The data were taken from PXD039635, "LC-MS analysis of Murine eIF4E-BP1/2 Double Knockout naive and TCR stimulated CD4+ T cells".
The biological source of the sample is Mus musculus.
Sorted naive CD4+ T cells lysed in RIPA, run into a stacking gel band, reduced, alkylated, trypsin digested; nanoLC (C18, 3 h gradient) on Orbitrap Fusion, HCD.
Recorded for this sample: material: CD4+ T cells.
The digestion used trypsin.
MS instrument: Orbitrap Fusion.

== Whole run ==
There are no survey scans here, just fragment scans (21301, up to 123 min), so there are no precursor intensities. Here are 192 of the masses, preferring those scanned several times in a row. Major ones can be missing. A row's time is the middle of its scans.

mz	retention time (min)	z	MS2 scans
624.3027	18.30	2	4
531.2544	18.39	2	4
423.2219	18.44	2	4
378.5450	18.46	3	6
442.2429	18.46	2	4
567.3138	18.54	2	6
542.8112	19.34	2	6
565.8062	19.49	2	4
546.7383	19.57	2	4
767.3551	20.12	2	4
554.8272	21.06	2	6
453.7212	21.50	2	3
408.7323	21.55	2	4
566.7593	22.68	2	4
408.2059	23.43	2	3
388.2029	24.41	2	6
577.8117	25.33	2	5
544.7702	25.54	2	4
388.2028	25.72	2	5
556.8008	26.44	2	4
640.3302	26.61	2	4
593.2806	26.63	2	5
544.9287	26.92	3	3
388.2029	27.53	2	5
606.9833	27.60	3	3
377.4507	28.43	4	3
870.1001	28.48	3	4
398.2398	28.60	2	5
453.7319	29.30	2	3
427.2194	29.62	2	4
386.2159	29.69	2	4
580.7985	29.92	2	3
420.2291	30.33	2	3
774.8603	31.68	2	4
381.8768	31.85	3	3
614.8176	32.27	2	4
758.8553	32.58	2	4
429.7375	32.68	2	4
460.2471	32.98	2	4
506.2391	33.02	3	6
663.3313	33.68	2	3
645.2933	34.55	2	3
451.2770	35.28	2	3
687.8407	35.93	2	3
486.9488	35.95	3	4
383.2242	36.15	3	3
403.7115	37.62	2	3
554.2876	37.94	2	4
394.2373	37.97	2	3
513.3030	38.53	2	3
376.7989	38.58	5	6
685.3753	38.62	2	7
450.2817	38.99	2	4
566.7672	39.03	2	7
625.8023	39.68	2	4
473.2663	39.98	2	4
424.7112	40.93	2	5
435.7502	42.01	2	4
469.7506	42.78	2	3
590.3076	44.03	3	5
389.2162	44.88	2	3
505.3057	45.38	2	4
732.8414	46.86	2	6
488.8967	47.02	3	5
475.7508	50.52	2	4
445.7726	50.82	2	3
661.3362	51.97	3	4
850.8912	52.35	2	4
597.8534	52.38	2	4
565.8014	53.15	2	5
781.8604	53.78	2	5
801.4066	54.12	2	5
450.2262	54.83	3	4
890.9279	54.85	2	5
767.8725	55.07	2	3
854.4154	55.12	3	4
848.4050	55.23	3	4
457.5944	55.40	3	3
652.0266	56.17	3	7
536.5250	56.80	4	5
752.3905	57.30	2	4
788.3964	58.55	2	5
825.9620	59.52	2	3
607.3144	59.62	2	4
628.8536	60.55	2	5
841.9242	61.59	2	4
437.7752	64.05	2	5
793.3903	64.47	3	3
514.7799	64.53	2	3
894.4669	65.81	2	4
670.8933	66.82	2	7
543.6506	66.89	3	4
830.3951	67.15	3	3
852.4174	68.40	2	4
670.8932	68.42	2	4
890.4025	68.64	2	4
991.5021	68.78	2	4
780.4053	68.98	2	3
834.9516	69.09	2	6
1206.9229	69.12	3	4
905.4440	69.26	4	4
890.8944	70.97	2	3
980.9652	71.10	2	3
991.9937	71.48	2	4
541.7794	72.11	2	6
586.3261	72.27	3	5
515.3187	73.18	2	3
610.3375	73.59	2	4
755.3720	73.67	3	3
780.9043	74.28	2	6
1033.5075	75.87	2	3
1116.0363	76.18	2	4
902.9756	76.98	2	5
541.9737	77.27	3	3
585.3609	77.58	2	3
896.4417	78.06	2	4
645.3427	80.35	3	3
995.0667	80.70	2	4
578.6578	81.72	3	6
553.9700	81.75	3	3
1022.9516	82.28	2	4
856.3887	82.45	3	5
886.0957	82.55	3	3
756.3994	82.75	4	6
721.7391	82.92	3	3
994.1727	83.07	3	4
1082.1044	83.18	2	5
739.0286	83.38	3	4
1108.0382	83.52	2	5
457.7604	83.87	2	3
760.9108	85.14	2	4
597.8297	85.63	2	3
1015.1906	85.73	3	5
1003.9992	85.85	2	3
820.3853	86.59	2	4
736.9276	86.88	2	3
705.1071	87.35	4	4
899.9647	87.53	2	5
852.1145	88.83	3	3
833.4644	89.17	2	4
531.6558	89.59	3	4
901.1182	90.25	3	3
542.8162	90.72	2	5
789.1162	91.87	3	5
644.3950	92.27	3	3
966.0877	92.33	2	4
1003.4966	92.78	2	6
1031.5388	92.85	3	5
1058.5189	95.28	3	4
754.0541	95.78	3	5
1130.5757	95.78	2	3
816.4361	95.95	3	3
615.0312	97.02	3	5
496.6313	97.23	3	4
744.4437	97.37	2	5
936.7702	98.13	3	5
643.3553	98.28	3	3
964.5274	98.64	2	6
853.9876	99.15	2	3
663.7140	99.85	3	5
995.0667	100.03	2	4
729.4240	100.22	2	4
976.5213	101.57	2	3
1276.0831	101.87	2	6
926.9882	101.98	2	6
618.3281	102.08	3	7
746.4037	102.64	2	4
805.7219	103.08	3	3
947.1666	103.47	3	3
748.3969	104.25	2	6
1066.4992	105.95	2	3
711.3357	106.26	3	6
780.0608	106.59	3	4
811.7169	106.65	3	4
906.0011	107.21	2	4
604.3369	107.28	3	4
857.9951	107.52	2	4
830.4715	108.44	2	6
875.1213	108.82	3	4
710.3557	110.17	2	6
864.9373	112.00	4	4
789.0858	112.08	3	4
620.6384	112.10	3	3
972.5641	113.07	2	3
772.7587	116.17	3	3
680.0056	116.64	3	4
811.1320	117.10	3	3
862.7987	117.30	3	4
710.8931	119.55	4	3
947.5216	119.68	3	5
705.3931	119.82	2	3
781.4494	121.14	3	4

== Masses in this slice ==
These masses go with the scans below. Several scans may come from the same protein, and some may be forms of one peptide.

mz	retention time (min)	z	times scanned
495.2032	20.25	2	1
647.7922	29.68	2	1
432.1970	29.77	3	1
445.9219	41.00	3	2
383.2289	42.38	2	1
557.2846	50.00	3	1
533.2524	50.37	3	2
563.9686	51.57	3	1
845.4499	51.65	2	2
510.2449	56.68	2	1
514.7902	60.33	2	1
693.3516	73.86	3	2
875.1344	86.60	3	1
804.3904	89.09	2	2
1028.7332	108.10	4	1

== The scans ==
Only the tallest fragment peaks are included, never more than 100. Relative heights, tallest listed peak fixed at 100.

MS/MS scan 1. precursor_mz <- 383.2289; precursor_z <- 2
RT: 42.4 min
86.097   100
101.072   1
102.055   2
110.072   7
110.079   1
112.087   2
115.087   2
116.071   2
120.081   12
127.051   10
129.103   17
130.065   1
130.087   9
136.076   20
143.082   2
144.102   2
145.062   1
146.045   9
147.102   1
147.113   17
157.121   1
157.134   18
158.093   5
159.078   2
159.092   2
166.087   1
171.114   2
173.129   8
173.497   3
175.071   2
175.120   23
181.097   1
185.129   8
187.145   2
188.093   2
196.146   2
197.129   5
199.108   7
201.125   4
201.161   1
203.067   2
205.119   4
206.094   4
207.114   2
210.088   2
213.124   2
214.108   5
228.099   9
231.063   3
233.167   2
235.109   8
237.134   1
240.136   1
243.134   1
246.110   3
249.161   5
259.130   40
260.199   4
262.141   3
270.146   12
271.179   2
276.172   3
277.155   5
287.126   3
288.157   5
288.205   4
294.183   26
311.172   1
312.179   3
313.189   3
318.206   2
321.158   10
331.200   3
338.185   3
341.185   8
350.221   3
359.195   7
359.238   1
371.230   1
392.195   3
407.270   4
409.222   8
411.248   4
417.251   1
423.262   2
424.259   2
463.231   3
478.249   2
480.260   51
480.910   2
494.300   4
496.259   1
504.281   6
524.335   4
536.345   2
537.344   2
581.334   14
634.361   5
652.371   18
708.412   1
What each peak is: y1+ (147.113), y2+ (294.183), y3+ (407.270), y4+ (494.300), y5+ (581.334), y6+ (652.371), b2+ (185.129), b4+ (359.195), y1-H2O+ (129.103), y1-NH3+ (130.087), y2-H2O+ (276.172), y2-NH3+ (277.155), y6-H2O+ (634.361), b4-H2O+ (341.185), a2+ (157.134), a4+ (331.200), int. ASS-H2O (228.099), int. ASS (246.110), int. SSL-H2O (270.146), int. SSL (288.157), imm L/I (86.097), imm F (120.081)
Hits: {"IASSLFK": "99%"}

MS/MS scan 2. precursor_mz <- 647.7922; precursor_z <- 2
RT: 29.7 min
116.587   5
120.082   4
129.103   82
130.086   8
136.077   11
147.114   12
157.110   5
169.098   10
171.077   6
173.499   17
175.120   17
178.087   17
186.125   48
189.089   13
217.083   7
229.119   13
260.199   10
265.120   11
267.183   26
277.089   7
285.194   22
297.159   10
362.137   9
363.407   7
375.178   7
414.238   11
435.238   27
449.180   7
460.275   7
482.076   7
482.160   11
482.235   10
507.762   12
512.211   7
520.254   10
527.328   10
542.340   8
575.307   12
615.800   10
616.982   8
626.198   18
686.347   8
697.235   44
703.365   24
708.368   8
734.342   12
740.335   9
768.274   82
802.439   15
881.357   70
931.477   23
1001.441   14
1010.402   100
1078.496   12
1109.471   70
What each peak is: y1+ (175.120), y4+ (626.198), y5+ (697.235), y6+ (768.274), y7+ (881.357), y8+ (1010.402), y9+ (1109.471), b2+ (186.125), b3+ (285.194), b4+ (414.238), b5+ (527.328), y1-H2O+ (157.110), b2-NH3+ (169.098), b3-H2O+ (267.183), int. VE (229.119)
Hits: {"GKVELAAEC[Carboxymethyl]C[Carboxymethyl]R": "99%"}

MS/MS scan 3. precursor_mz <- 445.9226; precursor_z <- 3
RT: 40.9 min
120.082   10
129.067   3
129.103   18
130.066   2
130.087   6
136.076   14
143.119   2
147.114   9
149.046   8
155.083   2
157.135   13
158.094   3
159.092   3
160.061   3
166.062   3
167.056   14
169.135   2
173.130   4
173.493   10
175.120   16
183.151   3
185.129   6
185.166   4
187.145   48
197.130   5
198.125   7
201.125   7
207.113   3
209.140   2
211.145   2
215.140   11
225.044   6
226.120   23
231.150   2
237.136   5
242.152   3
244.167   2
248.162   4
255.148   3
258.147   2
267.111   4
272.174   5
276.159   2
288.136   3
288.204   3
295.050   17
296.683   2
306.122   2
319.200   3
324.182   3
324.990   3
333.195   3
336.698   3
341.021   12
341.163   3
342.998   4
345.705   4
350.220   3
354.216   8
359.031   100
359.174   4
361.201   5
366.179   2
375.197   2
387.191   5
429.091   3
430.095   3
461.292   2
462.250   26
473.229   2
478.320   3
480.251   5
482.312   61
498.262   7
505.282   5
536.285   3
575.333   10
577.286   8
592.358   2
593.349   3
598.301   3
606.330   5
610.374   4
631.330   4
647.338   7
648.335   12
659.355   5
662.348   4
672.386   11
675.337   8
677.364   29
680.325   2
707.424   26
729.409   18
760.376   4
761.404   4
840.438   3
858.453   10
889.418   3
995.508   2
What each peak is: y1+ (175.120), y2+ (361.201), y3+ (462.250), y4+ (575.333), y5+ (672.386), y5++ (336.698), y6+ (729.409), y7+ (858.453), y8+ (995.508), y8++ (498.262), b4+ (478.320), y1-NH3+ (158.094), y7-H2O+ (840.438), b4-NH3+ (461.292), b4-NH3++ (231.150), b6-NH3++ (324.182), imm W (159.092)
Hits: {"KLVHEGPLTWR": "99%"}
Apparently also in the isolation window: TLATWATK (2+), giving y1+ (147.114), b2+ (215.140), y2+ (248.162), y3+ (319.200), y4+ (505.282), y5+ (606.330), y6+ (677.364)

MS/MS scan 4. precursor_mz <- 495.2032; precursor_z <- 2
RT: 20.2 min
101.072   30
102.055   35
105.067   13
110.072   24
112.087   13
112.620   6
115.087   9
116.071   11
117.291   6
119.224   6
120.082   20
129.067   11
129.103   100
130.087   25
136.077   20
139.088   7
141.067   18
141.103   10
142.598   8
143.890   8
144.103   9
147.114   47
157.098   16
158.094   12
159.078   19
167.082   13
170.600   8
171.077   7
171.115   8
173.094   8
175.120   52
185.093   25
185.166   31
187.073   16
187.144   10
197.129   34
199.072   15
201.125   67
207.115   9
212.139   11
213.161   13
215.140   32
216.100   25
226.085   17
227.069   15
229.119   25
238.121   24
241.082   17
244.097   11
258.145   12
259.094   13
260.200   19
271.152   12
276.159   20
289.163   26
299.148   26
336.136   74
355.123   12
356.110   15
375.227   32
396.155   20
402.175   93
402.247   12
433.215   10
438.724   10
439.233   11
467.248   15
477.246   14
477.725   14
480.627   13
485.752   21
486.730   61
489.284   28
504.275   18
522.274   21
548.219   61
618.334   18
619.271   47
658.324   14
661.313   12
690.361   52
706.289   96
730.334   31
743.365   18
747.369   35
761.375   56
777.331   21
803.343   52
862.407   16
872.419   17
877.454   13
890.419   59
What each peak is: y1+ (175.120), y2+ (336.136), y4+ (548.219), y6+ (706.289), y7+ (803.343), y7++ (402.175), b2+ (187.073), y1-NH3+ (158.094), a2+ (159.078), imm E (102.055), imm R-NH3 (112.087)
Hits: {"GEPSAPDC[Carboxymethyl]R": "99%"}

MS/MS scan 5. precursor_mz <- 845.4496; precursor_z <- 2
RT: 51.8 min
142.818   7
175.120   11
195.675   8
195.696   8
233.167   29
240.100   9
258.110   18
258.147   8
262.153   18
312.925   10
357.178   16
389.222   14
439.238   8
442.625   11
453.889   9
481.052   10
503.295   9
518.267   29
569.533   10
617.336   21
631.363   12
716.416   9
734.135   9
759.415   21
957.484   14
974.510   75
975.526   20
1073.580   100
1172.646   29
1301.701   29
What each peak is: y1+ (175.120), y2+ (262.153), y5+ (503.295), y6+ (631.363), y7+ (759.415), y9+ (974.510), y10+ (1073.580), y11+ (1172.646), y12+ (1301.701), b3+ (389.222), b4+ (518.267), b5+ (617.336), y9-NH3+ (957.484), a2+ (233.167), int. QE-H2O (240.100), int. QE (258.110), int. AVS (258.147), int. QEV (357.178)
Hits: {"FIQEVVQSQQAAVSR": "99%"}

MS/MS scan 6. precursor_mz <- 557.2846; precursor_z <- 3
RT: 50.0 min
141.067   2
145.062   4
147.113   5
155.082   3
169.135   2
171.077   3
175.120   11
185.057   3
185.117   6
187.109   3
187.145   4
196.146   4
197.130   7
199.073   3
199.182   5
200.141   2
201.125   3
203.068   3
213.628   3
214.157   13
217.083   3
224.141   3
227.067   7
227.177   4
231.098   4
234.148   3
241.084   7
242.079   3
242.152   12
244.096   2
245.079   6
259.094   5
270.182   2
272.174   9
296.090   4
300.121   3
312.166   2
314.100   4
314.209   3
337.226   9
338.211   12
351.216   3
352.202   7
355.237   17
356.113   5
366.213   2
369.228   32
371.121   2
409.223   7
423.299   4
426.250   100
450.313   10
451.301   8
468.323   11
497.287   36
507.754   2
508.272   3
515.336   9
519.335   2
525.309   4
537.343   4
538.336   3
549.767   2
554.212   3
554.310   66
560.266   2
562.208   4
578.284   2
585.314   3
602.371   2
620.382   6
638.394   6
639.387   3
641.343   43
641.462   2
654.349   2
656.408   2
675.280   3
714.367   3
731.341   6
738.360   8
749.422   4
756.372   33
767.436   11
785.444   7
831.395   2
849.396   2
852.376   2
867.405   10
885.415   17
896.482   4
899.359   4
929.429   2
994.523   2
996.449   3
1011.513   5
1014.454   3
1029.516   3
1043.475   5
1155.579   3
What each peak is: y1+ (175.120), y2+ (272.174), y3+ (369.228), y3++ (185.117), y4+ (426.250), y4++ (213.628), y5+ (497.287), y6+ (554.310), y7+ (641.343), y8+ (756.372), y9+ (885.415), y10+ (1014.454), b2+ (242.152), b3+ (355.237), b4+ (468.323), b6+ (656.408), b7+ (785.444), b9+ (1029.516), y3-H2O+ (351.216), y3-NH3+ (352.202), y4-NH3+ (409.223), y7-H2O++ (312.166), y8-H2O+ (738.360), y9-H2O+ (867.405), y10-H2O+ (996.449), b2-H2O+ (224.141), b3-H2O+ (337.226), b3-NH3+ (338.211), b4-H2O+ (450.313), b5-H2O+ (537.343), b6-H2O+ (638.394), b7-H2O+ (767.436), b8-H2O+ (896.482), b9-H2O+ (1011.513), a2+ (214.157), int. SG (145.062), int. GP (155.082), int. DS-H2O (185.057), int. IL-CO (199.182), int. LS (201.125), int. DS (203.068), int. ED-CO (217.083), int. ED-H2O (227.067), int. IL (227.177), int. TE (231.098), int. EE-H2O (241.084), int. ED (245.079), int. EE (259.094), int. LLS (314.209)
Hits: {"QILLSTEEDSGAGPPR": "99%"}

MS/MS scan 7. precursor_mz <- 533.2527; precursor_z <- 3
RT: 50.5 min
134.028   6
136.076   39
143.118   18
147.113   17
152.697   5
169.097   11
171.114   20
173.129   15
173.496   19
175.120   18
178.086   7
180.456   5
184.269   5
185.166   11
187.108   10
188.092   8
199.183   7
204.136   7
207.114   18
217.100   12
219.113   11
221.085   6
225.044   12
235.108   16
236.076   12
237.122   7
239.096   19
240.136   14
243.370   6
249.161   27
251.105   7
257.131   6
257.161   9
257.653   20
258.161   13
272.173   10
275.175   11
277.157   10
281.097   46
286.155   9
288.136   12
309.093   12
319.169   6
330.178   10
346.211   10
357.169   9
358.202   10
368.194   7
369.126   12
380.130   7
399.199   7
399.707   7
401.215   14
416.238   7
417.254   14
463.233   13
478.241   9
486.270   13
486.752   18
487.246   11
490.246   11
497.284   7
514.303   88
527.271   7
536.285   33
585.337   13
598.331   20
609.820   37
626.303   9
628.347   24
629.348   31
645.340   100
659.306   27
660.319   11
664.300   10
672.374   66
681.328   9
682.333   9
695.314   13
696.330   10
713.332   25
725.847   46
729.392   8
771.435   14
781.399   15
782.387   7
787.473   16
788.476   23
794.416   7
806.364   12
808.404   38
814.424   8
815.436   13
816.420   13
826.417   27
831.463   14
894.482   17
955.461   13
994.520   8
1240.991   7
What each peak is: y1+ (175.120), y2+ (272.173), y4++ (258.161), y6++ (358.202), y8++ (486.752), y9++ (536.285), y10++ (609.820), y11++ (645.340), y12++ (725.847), b2+ (309.093), b3+ (380.130), y7-H2O+ (826.417), y8-NH3+ (955.461), y8-NH3++ (478.241), a2+ (281.097)
Hits: {"FC[Carboxymethyl]AFVQEAESRPR": "99%"}

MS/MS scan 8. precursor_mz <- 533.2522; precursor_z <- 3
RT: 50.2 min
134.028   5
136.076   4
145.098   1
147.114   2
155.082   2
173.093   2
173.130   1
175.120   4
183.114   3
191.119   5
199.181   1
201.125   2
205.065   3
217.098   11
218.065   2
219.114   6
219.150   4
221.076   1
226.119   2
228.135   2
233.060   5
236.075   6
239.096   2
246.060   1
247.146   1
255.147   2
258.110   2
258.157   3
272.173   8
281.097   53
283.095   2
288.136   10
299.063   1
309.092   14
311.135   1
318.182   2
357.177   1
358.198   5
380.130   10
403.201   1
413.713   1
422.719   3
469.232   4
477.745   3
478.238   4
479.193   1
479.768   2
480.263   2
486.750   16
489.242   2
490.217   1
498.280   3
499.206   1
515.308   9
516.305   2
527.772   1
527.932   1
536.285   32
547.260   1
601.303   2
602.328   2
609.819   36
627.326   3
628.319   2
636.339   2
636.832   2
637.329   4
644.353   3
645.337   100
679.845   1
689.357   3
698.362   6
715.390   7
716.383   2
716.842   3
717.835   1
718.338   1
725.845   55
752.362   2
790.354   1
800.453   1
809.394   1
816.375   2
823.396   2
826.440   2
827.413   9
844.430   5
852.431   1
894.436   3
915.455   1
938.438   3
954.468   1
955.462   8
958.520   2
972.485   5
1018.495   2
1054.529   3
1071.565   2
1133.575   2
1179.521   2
The same precursor as scan 7 and at about the same time. The peaks in common include that scan's y2+, y4++, y6++, y8++, y9++, y10++, y11++ and y12++.
What each peak is: y1+ (175.120), y2+ (272.173), y4+ (515.308), y4++ (258.157), y5+ (644.353), y6+ (715.390), y6++ (358.198), y7+ (844.430), y7++ (422.719), y8+ (972.485), y8++ (486.750), y9+ (1071.565), y9++ (536.285), y10++ (609.819), y11++ (645.337), y12++ (725.845), b2+ (309.092), b3+ (380.130), y2-NH3+ (255.147), y4-NH3+ (498.280), y5-NH3+ (627.326), y6-NH3+ (698.362), y7-NH3+ (827.413), y7-H2O++ (413.713), y8-NH3+ (955.462), y8-H2O++ (477.745), y8-NH3++ (478.238), y9-NH3+ (1054.529), y9-NH3++ (527.772), y10-NH3++ (601.303), y12-H2O++ (716.842), a2+ (281.097), int. AF-CO (191.119), int. C[Carboxymethyl]A-CO (205.065), int. AF (219.114), int. FV-CO (219.150), int. VQ (228.135), int. C[Carboxymethyl]A (233.060), int. FV (247.146), int. QE (258.110), int. AFV (318.182), int. VQE (357.177)
Hits: {"FC[Carboxymethyl]AFVQEAESRPR": "99%"}

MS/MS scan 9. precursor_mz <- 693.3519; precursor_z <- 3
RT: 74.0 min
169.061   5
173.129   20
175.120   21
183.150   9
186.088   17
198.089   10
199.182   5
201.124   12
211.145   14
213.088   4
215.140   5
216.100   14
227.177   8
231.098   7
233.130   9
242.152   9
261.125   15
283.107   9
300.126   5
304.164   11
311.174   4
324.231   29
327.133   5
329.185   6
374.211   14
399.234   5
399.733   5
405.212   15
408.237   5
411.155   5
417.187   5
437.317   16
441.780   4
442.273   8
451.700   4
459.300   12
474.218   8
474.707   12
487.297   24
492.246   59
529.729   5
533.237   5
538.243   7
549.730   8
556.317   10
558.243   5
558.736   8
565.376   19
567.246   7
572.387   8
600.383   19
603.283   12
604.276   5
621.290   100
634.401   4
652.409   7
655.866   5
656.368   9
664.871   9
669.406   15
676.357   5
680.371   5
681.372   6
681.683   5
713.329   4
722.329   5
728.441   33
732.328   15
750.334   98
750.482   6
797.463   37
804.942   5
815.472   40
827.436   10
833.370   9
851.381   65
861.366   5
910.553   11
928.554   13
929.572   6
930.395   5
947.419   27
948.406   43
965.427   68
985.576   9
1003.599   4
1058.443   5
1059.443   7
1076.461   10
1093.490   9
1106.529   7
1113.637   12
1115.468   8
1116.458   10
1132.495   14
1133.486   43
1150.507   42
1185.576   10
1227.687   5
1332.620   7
What each peak is: y1+ (175.120), y2+ (304.164), y3+ (405.212), y4+ (492.246), y5+ (621.290), y6+ (750.334), y7+ (851.381), y8+ (965.427), y9+ (1093.490), y10+ (1150.507), b2+ (261.125), b3+ (374.211), b4+ (487.297), b5+ (600.383), b6+ (728.441), b7+ (815.472), b8+ (928.554), b9+ (985.576), b10+ (1113.637), b11+ (1227.687), y5-H2O+ (603.283), y6-H2O+ (732.328), y7-H2O+ (833.370), y7-H2O++ (417.187), y8-H2O+ (947.419), y8-NH3+ (948.406), y8-NH3++ (474.707), y9-NH3+ (1076.461), y9-H2O++ (538.243), y10-H2O+ (1132.495), y10-NH3+ (1133.486), y10-NH3++ (567.246), y12-H2O+ (1332.620), b7-H2O+ (797.463), b8-H2O+ (910.553), a2+ (233.130), a4+ (459.300), a5+ (572.387), int. SI-CO (173.129), int. PL-CO (183.150), int. GQ (186.088), int. QS-H2O (198.089), int. LL-CO (199.182), int. SI (201.124), int. PL (211.145), int. TE-H2O (213.088), int. QS (216.100), int. LL (227.177), int. TE (231.098), int. LQ (242.152), int. LQS-H2O (311.174), int. PLL (324.231), int. LQS (329.185), int. PLLL (437.317), int. LLQS (442.273), int. PLLLQ (565.376), int. PLLLQS (652.409)
Hits: {"YPLLLQSIGQNTEESTER": "95%"}

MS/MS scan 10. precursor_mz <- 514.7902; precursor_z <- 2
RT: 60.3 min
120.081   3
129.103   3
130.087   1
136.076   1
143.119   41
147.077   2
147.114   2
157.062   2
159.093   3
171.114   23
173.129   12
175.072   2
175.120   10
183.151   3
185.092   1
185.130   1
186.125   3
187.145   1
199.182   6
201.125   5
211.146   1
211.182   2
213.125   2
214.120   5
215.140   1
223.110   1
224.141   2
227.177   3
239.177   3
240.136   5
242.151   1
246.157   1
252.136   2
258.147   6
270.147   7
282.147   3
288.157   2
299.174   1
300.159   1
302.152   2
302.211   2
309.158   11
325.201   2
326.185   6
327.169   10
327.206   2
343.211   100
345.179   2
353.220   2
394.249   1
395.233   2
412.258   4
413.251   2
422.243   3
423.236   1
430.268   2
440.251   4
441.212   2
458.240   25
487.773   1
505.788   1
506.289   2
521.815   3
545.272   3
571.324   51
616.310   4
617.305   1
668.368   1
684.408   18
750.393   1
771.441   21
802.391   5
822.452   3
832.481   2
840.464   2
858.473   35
What each peak is: y1+ (175.120), y2+ (246.157), y3+ (343.211), y4+ (458.240), y5+ (571.324), y6+ (684.408), y7+ (771.441), y8+ (858.473), b2+ (171.114), b3+ (258.147), b4+ (345.179), y3-H2O+ (325.201), y3-NH3+ (326.185), y4-NH3+ (441.212), y8-H2O+ (840.464), b3-H2O+ (240.136), b4-H2O+ (327.169), b5-H2O+ (440.251), b7-H2O+ (668.368), a2+ (143.119), parent-H2O++ (505.788), int. SS-CO (147.077), int. SS-H2O (157.062), int. LS-CO (173.129), int. SS (175.072), int. IL-CO (199.182), int. LS (201.125), int. IL (227.177), int. LSS-H2O (270.147), int. LSS (288.157)
Hits: {"GLSSILDPAR": "99%"}

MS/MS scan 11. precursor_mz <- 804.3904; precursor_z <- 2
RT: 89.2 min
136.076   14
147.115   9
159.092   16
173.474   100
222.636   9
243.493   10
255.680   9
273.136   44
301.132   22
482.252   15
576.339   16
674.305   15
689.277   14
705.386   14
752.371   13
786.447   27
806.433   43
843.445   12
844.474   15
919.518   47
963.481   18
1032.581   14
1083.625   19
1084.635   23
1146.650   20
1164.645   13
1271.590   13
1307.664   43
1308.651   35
What each peak is: y1+ (147.115), y6+ (576.339), y7+ (705.386), y8+ (806.433), y9+ (919.518), y11+ (1146.650), y12+ (1307.664), b2+ (301.132), b5+ (689.277), a2+ (273.136), imm W (159.092)
Hits: {"NWC[Carboxymethyl]NLITETAGSLK": "99%"}

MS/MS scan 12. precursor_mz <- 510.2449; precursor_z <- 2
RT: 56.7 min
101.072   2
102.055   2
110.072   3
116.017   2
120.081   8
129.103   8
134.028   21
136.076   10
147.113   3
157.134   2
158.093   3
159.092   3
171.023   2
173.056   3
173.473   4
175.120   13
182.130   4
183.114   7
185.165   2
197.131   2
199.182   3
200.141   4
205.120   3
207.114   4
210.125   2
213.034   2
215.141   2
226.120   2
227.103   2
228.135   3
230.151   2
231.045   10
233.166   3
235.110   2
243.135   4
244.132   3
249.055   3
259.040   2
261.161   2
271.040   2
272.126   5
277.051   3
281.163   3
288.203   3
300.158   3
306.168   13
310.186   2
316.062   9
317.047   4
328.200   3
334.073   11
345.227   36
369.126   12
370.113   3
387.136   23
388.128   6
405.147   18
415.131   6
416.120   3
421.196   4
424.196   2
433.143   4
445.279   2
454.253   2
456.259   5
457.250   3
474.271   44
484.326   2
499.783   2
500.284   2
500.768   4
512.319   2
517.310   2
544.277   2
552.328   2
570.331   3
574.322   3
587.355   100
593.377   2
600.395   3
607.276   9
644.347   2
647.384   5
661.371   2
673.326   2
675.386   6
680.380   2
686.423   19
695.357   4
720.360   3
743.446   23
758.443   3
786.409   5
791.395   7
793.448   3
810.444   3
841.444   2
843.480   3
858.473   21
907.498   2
What each peak is: y1+ (147.113), y4++ (230.151), y5+ (587.355), y8+ (858.473), b2+ (249.055), b4+ (433.143), y1-H2O+ (129.103), y5-NH3+ (570.331), y8-NH3+ (841.444), b2-H2O+ (231.045), b4-H2O+ (415.131), a1+ (134.028), a4+ (405.147), int. SPS (272.126), imm Q (101.072)
Hits: {"C[Carboxymethyl]SPSQPSKK": "90%"}

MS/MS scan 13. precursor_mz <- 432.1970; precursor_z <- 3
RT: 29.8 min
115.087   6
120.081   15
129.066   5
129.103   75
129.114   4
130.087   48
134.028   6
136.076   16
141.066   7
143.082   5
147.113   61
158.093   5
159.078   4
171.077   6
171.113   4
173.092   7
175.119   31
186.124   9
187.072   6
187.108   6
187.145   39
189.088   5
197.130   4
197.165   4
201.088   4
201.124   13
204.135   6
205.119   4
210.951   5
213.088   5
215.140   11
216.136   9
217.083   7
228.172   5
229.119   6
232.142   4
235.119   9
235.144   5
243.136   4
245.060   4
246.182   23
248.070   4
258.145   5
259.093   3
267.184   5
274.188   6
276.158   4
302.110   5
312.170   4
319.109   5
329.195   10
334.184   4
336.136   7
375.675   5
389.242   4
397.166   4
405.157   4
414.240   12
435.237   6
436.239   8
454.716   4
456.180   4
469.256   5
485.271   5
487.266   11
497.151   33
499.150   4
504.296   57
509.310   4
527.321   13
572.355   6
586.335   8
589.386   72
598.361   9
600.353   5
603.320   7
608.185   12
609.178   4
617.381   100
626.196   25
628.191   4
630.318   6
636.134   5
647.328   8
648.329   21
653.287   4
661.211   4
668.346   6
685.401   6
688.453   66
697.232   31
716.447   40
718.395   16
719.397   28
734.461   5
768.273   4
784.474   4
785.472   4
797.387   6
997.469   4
Same neutral mass as scan 2, at another charge and at about the same time. Recurring here: that scan's b2+, b4+, b5+, y1+, y4+, y5+ and y6+.
What each peak is: y1+ (175.119), y2+ (336.136), y3+ (497.151), y4+ (626.196), y5+ (697.232), y6+ (768.273), b2+ (186.124), b4+ (414.240), b5+ (527.321), b6+ (598.361), y1-NH3+ (158.093), y2-NH3+ (319.109), y4-H2O+ (608.185), b3-H2O+ (267.184), b5-H2O+ (509.310), imm R (129.114)
Hits: {"GKVELAAEC[Carboxymethyl]C[Carboxymethyl]R": "99%"}

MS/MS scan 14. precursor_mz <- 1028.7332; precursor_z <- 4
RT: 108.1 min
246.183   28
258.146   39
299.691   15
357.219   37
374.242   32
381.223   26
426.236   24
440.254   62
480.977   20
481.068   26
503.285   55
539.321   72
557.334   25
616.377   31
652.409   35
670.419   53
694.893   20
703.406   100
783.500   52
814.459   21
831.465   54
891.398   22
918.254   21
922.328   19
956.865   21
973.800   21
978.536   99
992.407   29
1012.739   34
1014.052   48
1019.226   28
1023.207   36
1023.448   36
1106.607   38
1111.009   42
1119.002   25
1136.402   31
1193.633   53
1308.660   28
What each peak is: y2+ (246.183), y3+ (374.242), y4+ (503.285), y5+ (616.377), y6+ (703.406), y7+ (831.465), y8+ (978.536), y9+ (1106.607), y10+ (1193.633), b3+ (258.146), b4+ (357.219), b6+ (557.334), b7+ (670.419), b8+ (783.500), b5-H2O+ (426.236), b6-H2O+ (539.321), b7-H2O+ (652.409)
Hits: {"SGLVSIIIGAEDEDFENELEANSEDQNSQFQSLEQVK": "90%"}

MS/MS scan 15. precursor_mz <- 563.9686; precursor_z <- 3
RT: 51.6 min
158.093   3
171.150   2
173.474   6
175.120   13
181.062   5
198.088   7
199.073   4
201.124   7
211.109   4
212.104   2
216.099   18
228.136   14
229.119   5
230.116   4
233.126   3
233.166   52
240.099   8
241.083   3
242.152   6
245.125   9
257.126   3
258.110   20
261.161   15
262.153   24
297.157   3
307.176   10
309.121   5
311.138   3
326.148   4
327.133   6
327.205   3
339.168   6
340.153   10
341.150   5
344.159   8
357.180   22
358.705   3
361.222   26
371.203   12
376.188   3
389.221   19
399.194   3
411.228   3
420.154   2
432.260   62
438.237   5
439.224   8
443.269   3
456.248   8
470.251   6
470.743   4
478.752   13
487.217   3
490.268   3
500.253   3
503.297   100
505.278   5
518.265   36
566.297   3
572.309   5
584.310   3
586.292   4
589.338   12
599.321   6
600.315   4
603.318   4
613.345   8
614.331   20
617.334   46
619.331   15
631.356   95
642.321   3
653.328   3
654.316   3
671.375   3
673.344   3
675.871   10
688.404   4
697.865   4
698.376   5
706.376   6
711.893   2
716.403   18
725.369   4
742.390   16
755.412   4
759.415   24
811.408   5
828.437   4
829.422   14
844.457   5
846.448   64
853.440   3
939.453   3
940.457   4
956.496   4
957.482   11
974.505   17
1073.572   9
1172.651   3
Same neutral mass as scan 5, in a different charge state and at about the same time. Recurring here: that scan's y1+, y2+, y5+, y6+, y7+, y9+, y10+ and y11+.
What each peak is: y1+ (175.120), y2+ (262.153), y3+ (361.222), y4+ (432.260), y5+ (503.297), y6+ (631.356), y7+ (759.415), y8+ (846.448), y9+ (974.505), y10+ (1073.572), y11+ (1172.651), b2+ (261.161), b3+ (389.221), b4+ (518.265), b5+ (617.334), b6+ (716.403), b7+ (844.457), y1-NH3+ (158.093), y2-NH3+ (245.125), y6-H2O+ (613.345), y6-NH3+ (614.331), y6-H2O++ (307.176), y7-NH3+ (742.390), y7-H2O++ (371.203), y8-H2O+ (828.437), y8-NH3+ (829.422), y9-H2O+ (956.496), y9-NH3+ (957.482), y9-H2O++ (478.752), y13-H2O++ (706.376), b4-H2O+ (500.253), b5-H2O+ (599.321), a2+ (233.166), a4+ (490.268), a5+ (589.338), a6+ (688.404), int. QS-H2O (198.088), int. EV-CO (201.124), int. EV-H2O (211.109), int. QS (216.099), int. VQ (228.136), int. EV (229.119), int. QE-CO (230.116), int. QE-H2O (240.099), int. IQ (242.152), int. QQ (257.126), int. QE (258.110), int. QSQ-H2O (326.148), int. VVQ (327.205), int. QEV-H2O (339.168), int. QSQ (344.159), int. QEV (357.180), int. QEVV (456.248)
Hits: {"FIQEVVQSQQAAVSR": "99%"}

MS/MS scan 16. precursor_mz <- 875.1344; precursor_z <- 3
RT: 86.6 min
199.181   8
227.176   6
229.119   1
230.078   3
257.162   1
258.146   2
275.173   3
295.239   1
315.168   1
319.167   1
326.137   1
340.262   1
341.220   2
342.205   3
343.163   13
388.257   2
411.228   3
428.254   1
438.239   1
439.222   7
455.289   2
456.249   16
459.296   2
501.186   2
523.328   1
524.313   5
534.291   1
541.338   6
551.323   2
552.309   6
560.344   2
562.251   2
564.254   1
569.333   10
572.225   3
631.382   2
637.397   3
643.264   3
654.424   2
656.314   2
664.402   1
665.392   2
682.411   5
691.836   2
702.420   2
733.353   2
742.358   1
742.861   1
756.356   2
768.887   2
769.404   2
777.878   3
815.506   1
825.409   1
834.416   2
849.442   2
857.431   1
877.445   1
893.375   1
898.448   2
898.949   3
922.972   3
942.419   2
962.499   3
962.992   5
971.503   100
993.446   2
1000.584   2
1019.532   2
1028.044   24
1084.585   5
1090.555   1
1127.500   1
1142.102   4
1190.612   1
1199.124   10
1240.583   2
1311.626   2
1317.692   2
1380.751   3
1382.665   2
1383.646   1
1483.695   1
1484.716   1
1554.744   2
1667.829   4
What each peak is: y2+ (275.173), y3+ (388.257), y4+ (459.296), y5+ (560.344), y6+ (631.382), y7+ (702.420), y8+ (815.506), y10+ (1000.584), y14+ (1380.751), y16++ (849.442), y17++ (922.972), y18++ (971.503), y19++ (1028.044), y20++ (1084.585), y21++ (1142.102), y22++ (1199.124), b2+ (227.176), b3+ (341.220), b4+ (456.249), b5+ (569.333), b6+ (682.411), y2-H2O+ (257.162), y2-NH3+ (258.146), y18-H2O++ (962.499), y18-NH3++ (962.992), y19-NH3++ (1019.532), y22-NH3++ (1190.612), b4-H2O+ (438.239), b4-NH3+ (439.222), b5-H2O+ (551.323), b5-NH3+ (552.309), b6-H2O+ (664.402), b6-NH3+ (665.392), a2+ (199.181), a4+ (428.254), a5+ (541.338), a6+ (654.424), int. DL (229.119), int. ND (230.078), int. AATA (315.168), int. DLL (342.205), int. LND (343.163), int. PFC[Carboxymethyl]R (562.251)
Hits: {"LLNDLLPFC[Carboxymethyl]RPGPEGQLAATALQK": "99%"}

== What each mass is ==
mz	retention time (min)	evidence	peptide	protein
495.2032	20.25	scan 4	GEPSAPDC[Carboxymethyl]R	Arhgef1
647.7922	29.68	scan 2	GKVELAAEC[Carboxymethyl]C[Carboxymethyl]R	Arhgef1
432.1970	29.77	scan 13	GKVELAAEC[Carboxymethyl]C[Carboxymethyl]R	Arhgef1
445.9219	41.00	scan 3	KLVHEGPLTWR	Arhgef1
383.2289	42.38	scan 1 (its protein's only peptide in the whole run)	IASSLFK	Bak1 (rests on one peptide)
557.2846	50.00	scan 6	QILLSTEEDSGAGPPR	Arhgef1
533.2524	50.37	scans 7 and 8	FC[Carboxymethyl]AFVQEAESRPR	Arhgef1
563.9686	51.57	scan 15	FIQEVVQSQQAAVSR	Arhgef1
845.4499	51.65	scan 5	FIQEVVQSQQAAVSR	Arhgef1
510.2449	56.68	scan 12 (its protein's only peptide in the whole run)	C[Carboxymethyl]SPSQPSKK	Dclre1a (rests on one peptide)
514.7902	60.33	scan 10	GLSSILDPAR	Arhgef1
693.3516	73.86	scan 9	YPLLLQSIGQNTEESTER	Arhgef1
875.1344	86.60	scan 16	LLNDLLPFC[Carboxymethyl]RPGPEGQLAATALQK	Arhgef1
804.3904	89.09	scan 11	NWC[Carboxymethyl]NLITETAGSLK	Arhgef1
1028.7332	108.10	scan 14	SGLVSIIIGAEDEDFENELEANSEDQNSQFQSLEQVK	Arhgef1

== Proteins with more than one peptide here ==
- Scans 2, 3, 4, 5, 6, 7, 8, 9, 10, 11, 13, 14, 15 and 16: 11 peptides of Rho guanine nucleotide exchange factor 1 (Arhgef1, Q61210). These scans cover residues 15-51, 136-150, 262-271, 275-283, 535-547, 567-595, 646-656, 749-762, 806-829 and 835-850 of its 920 residues.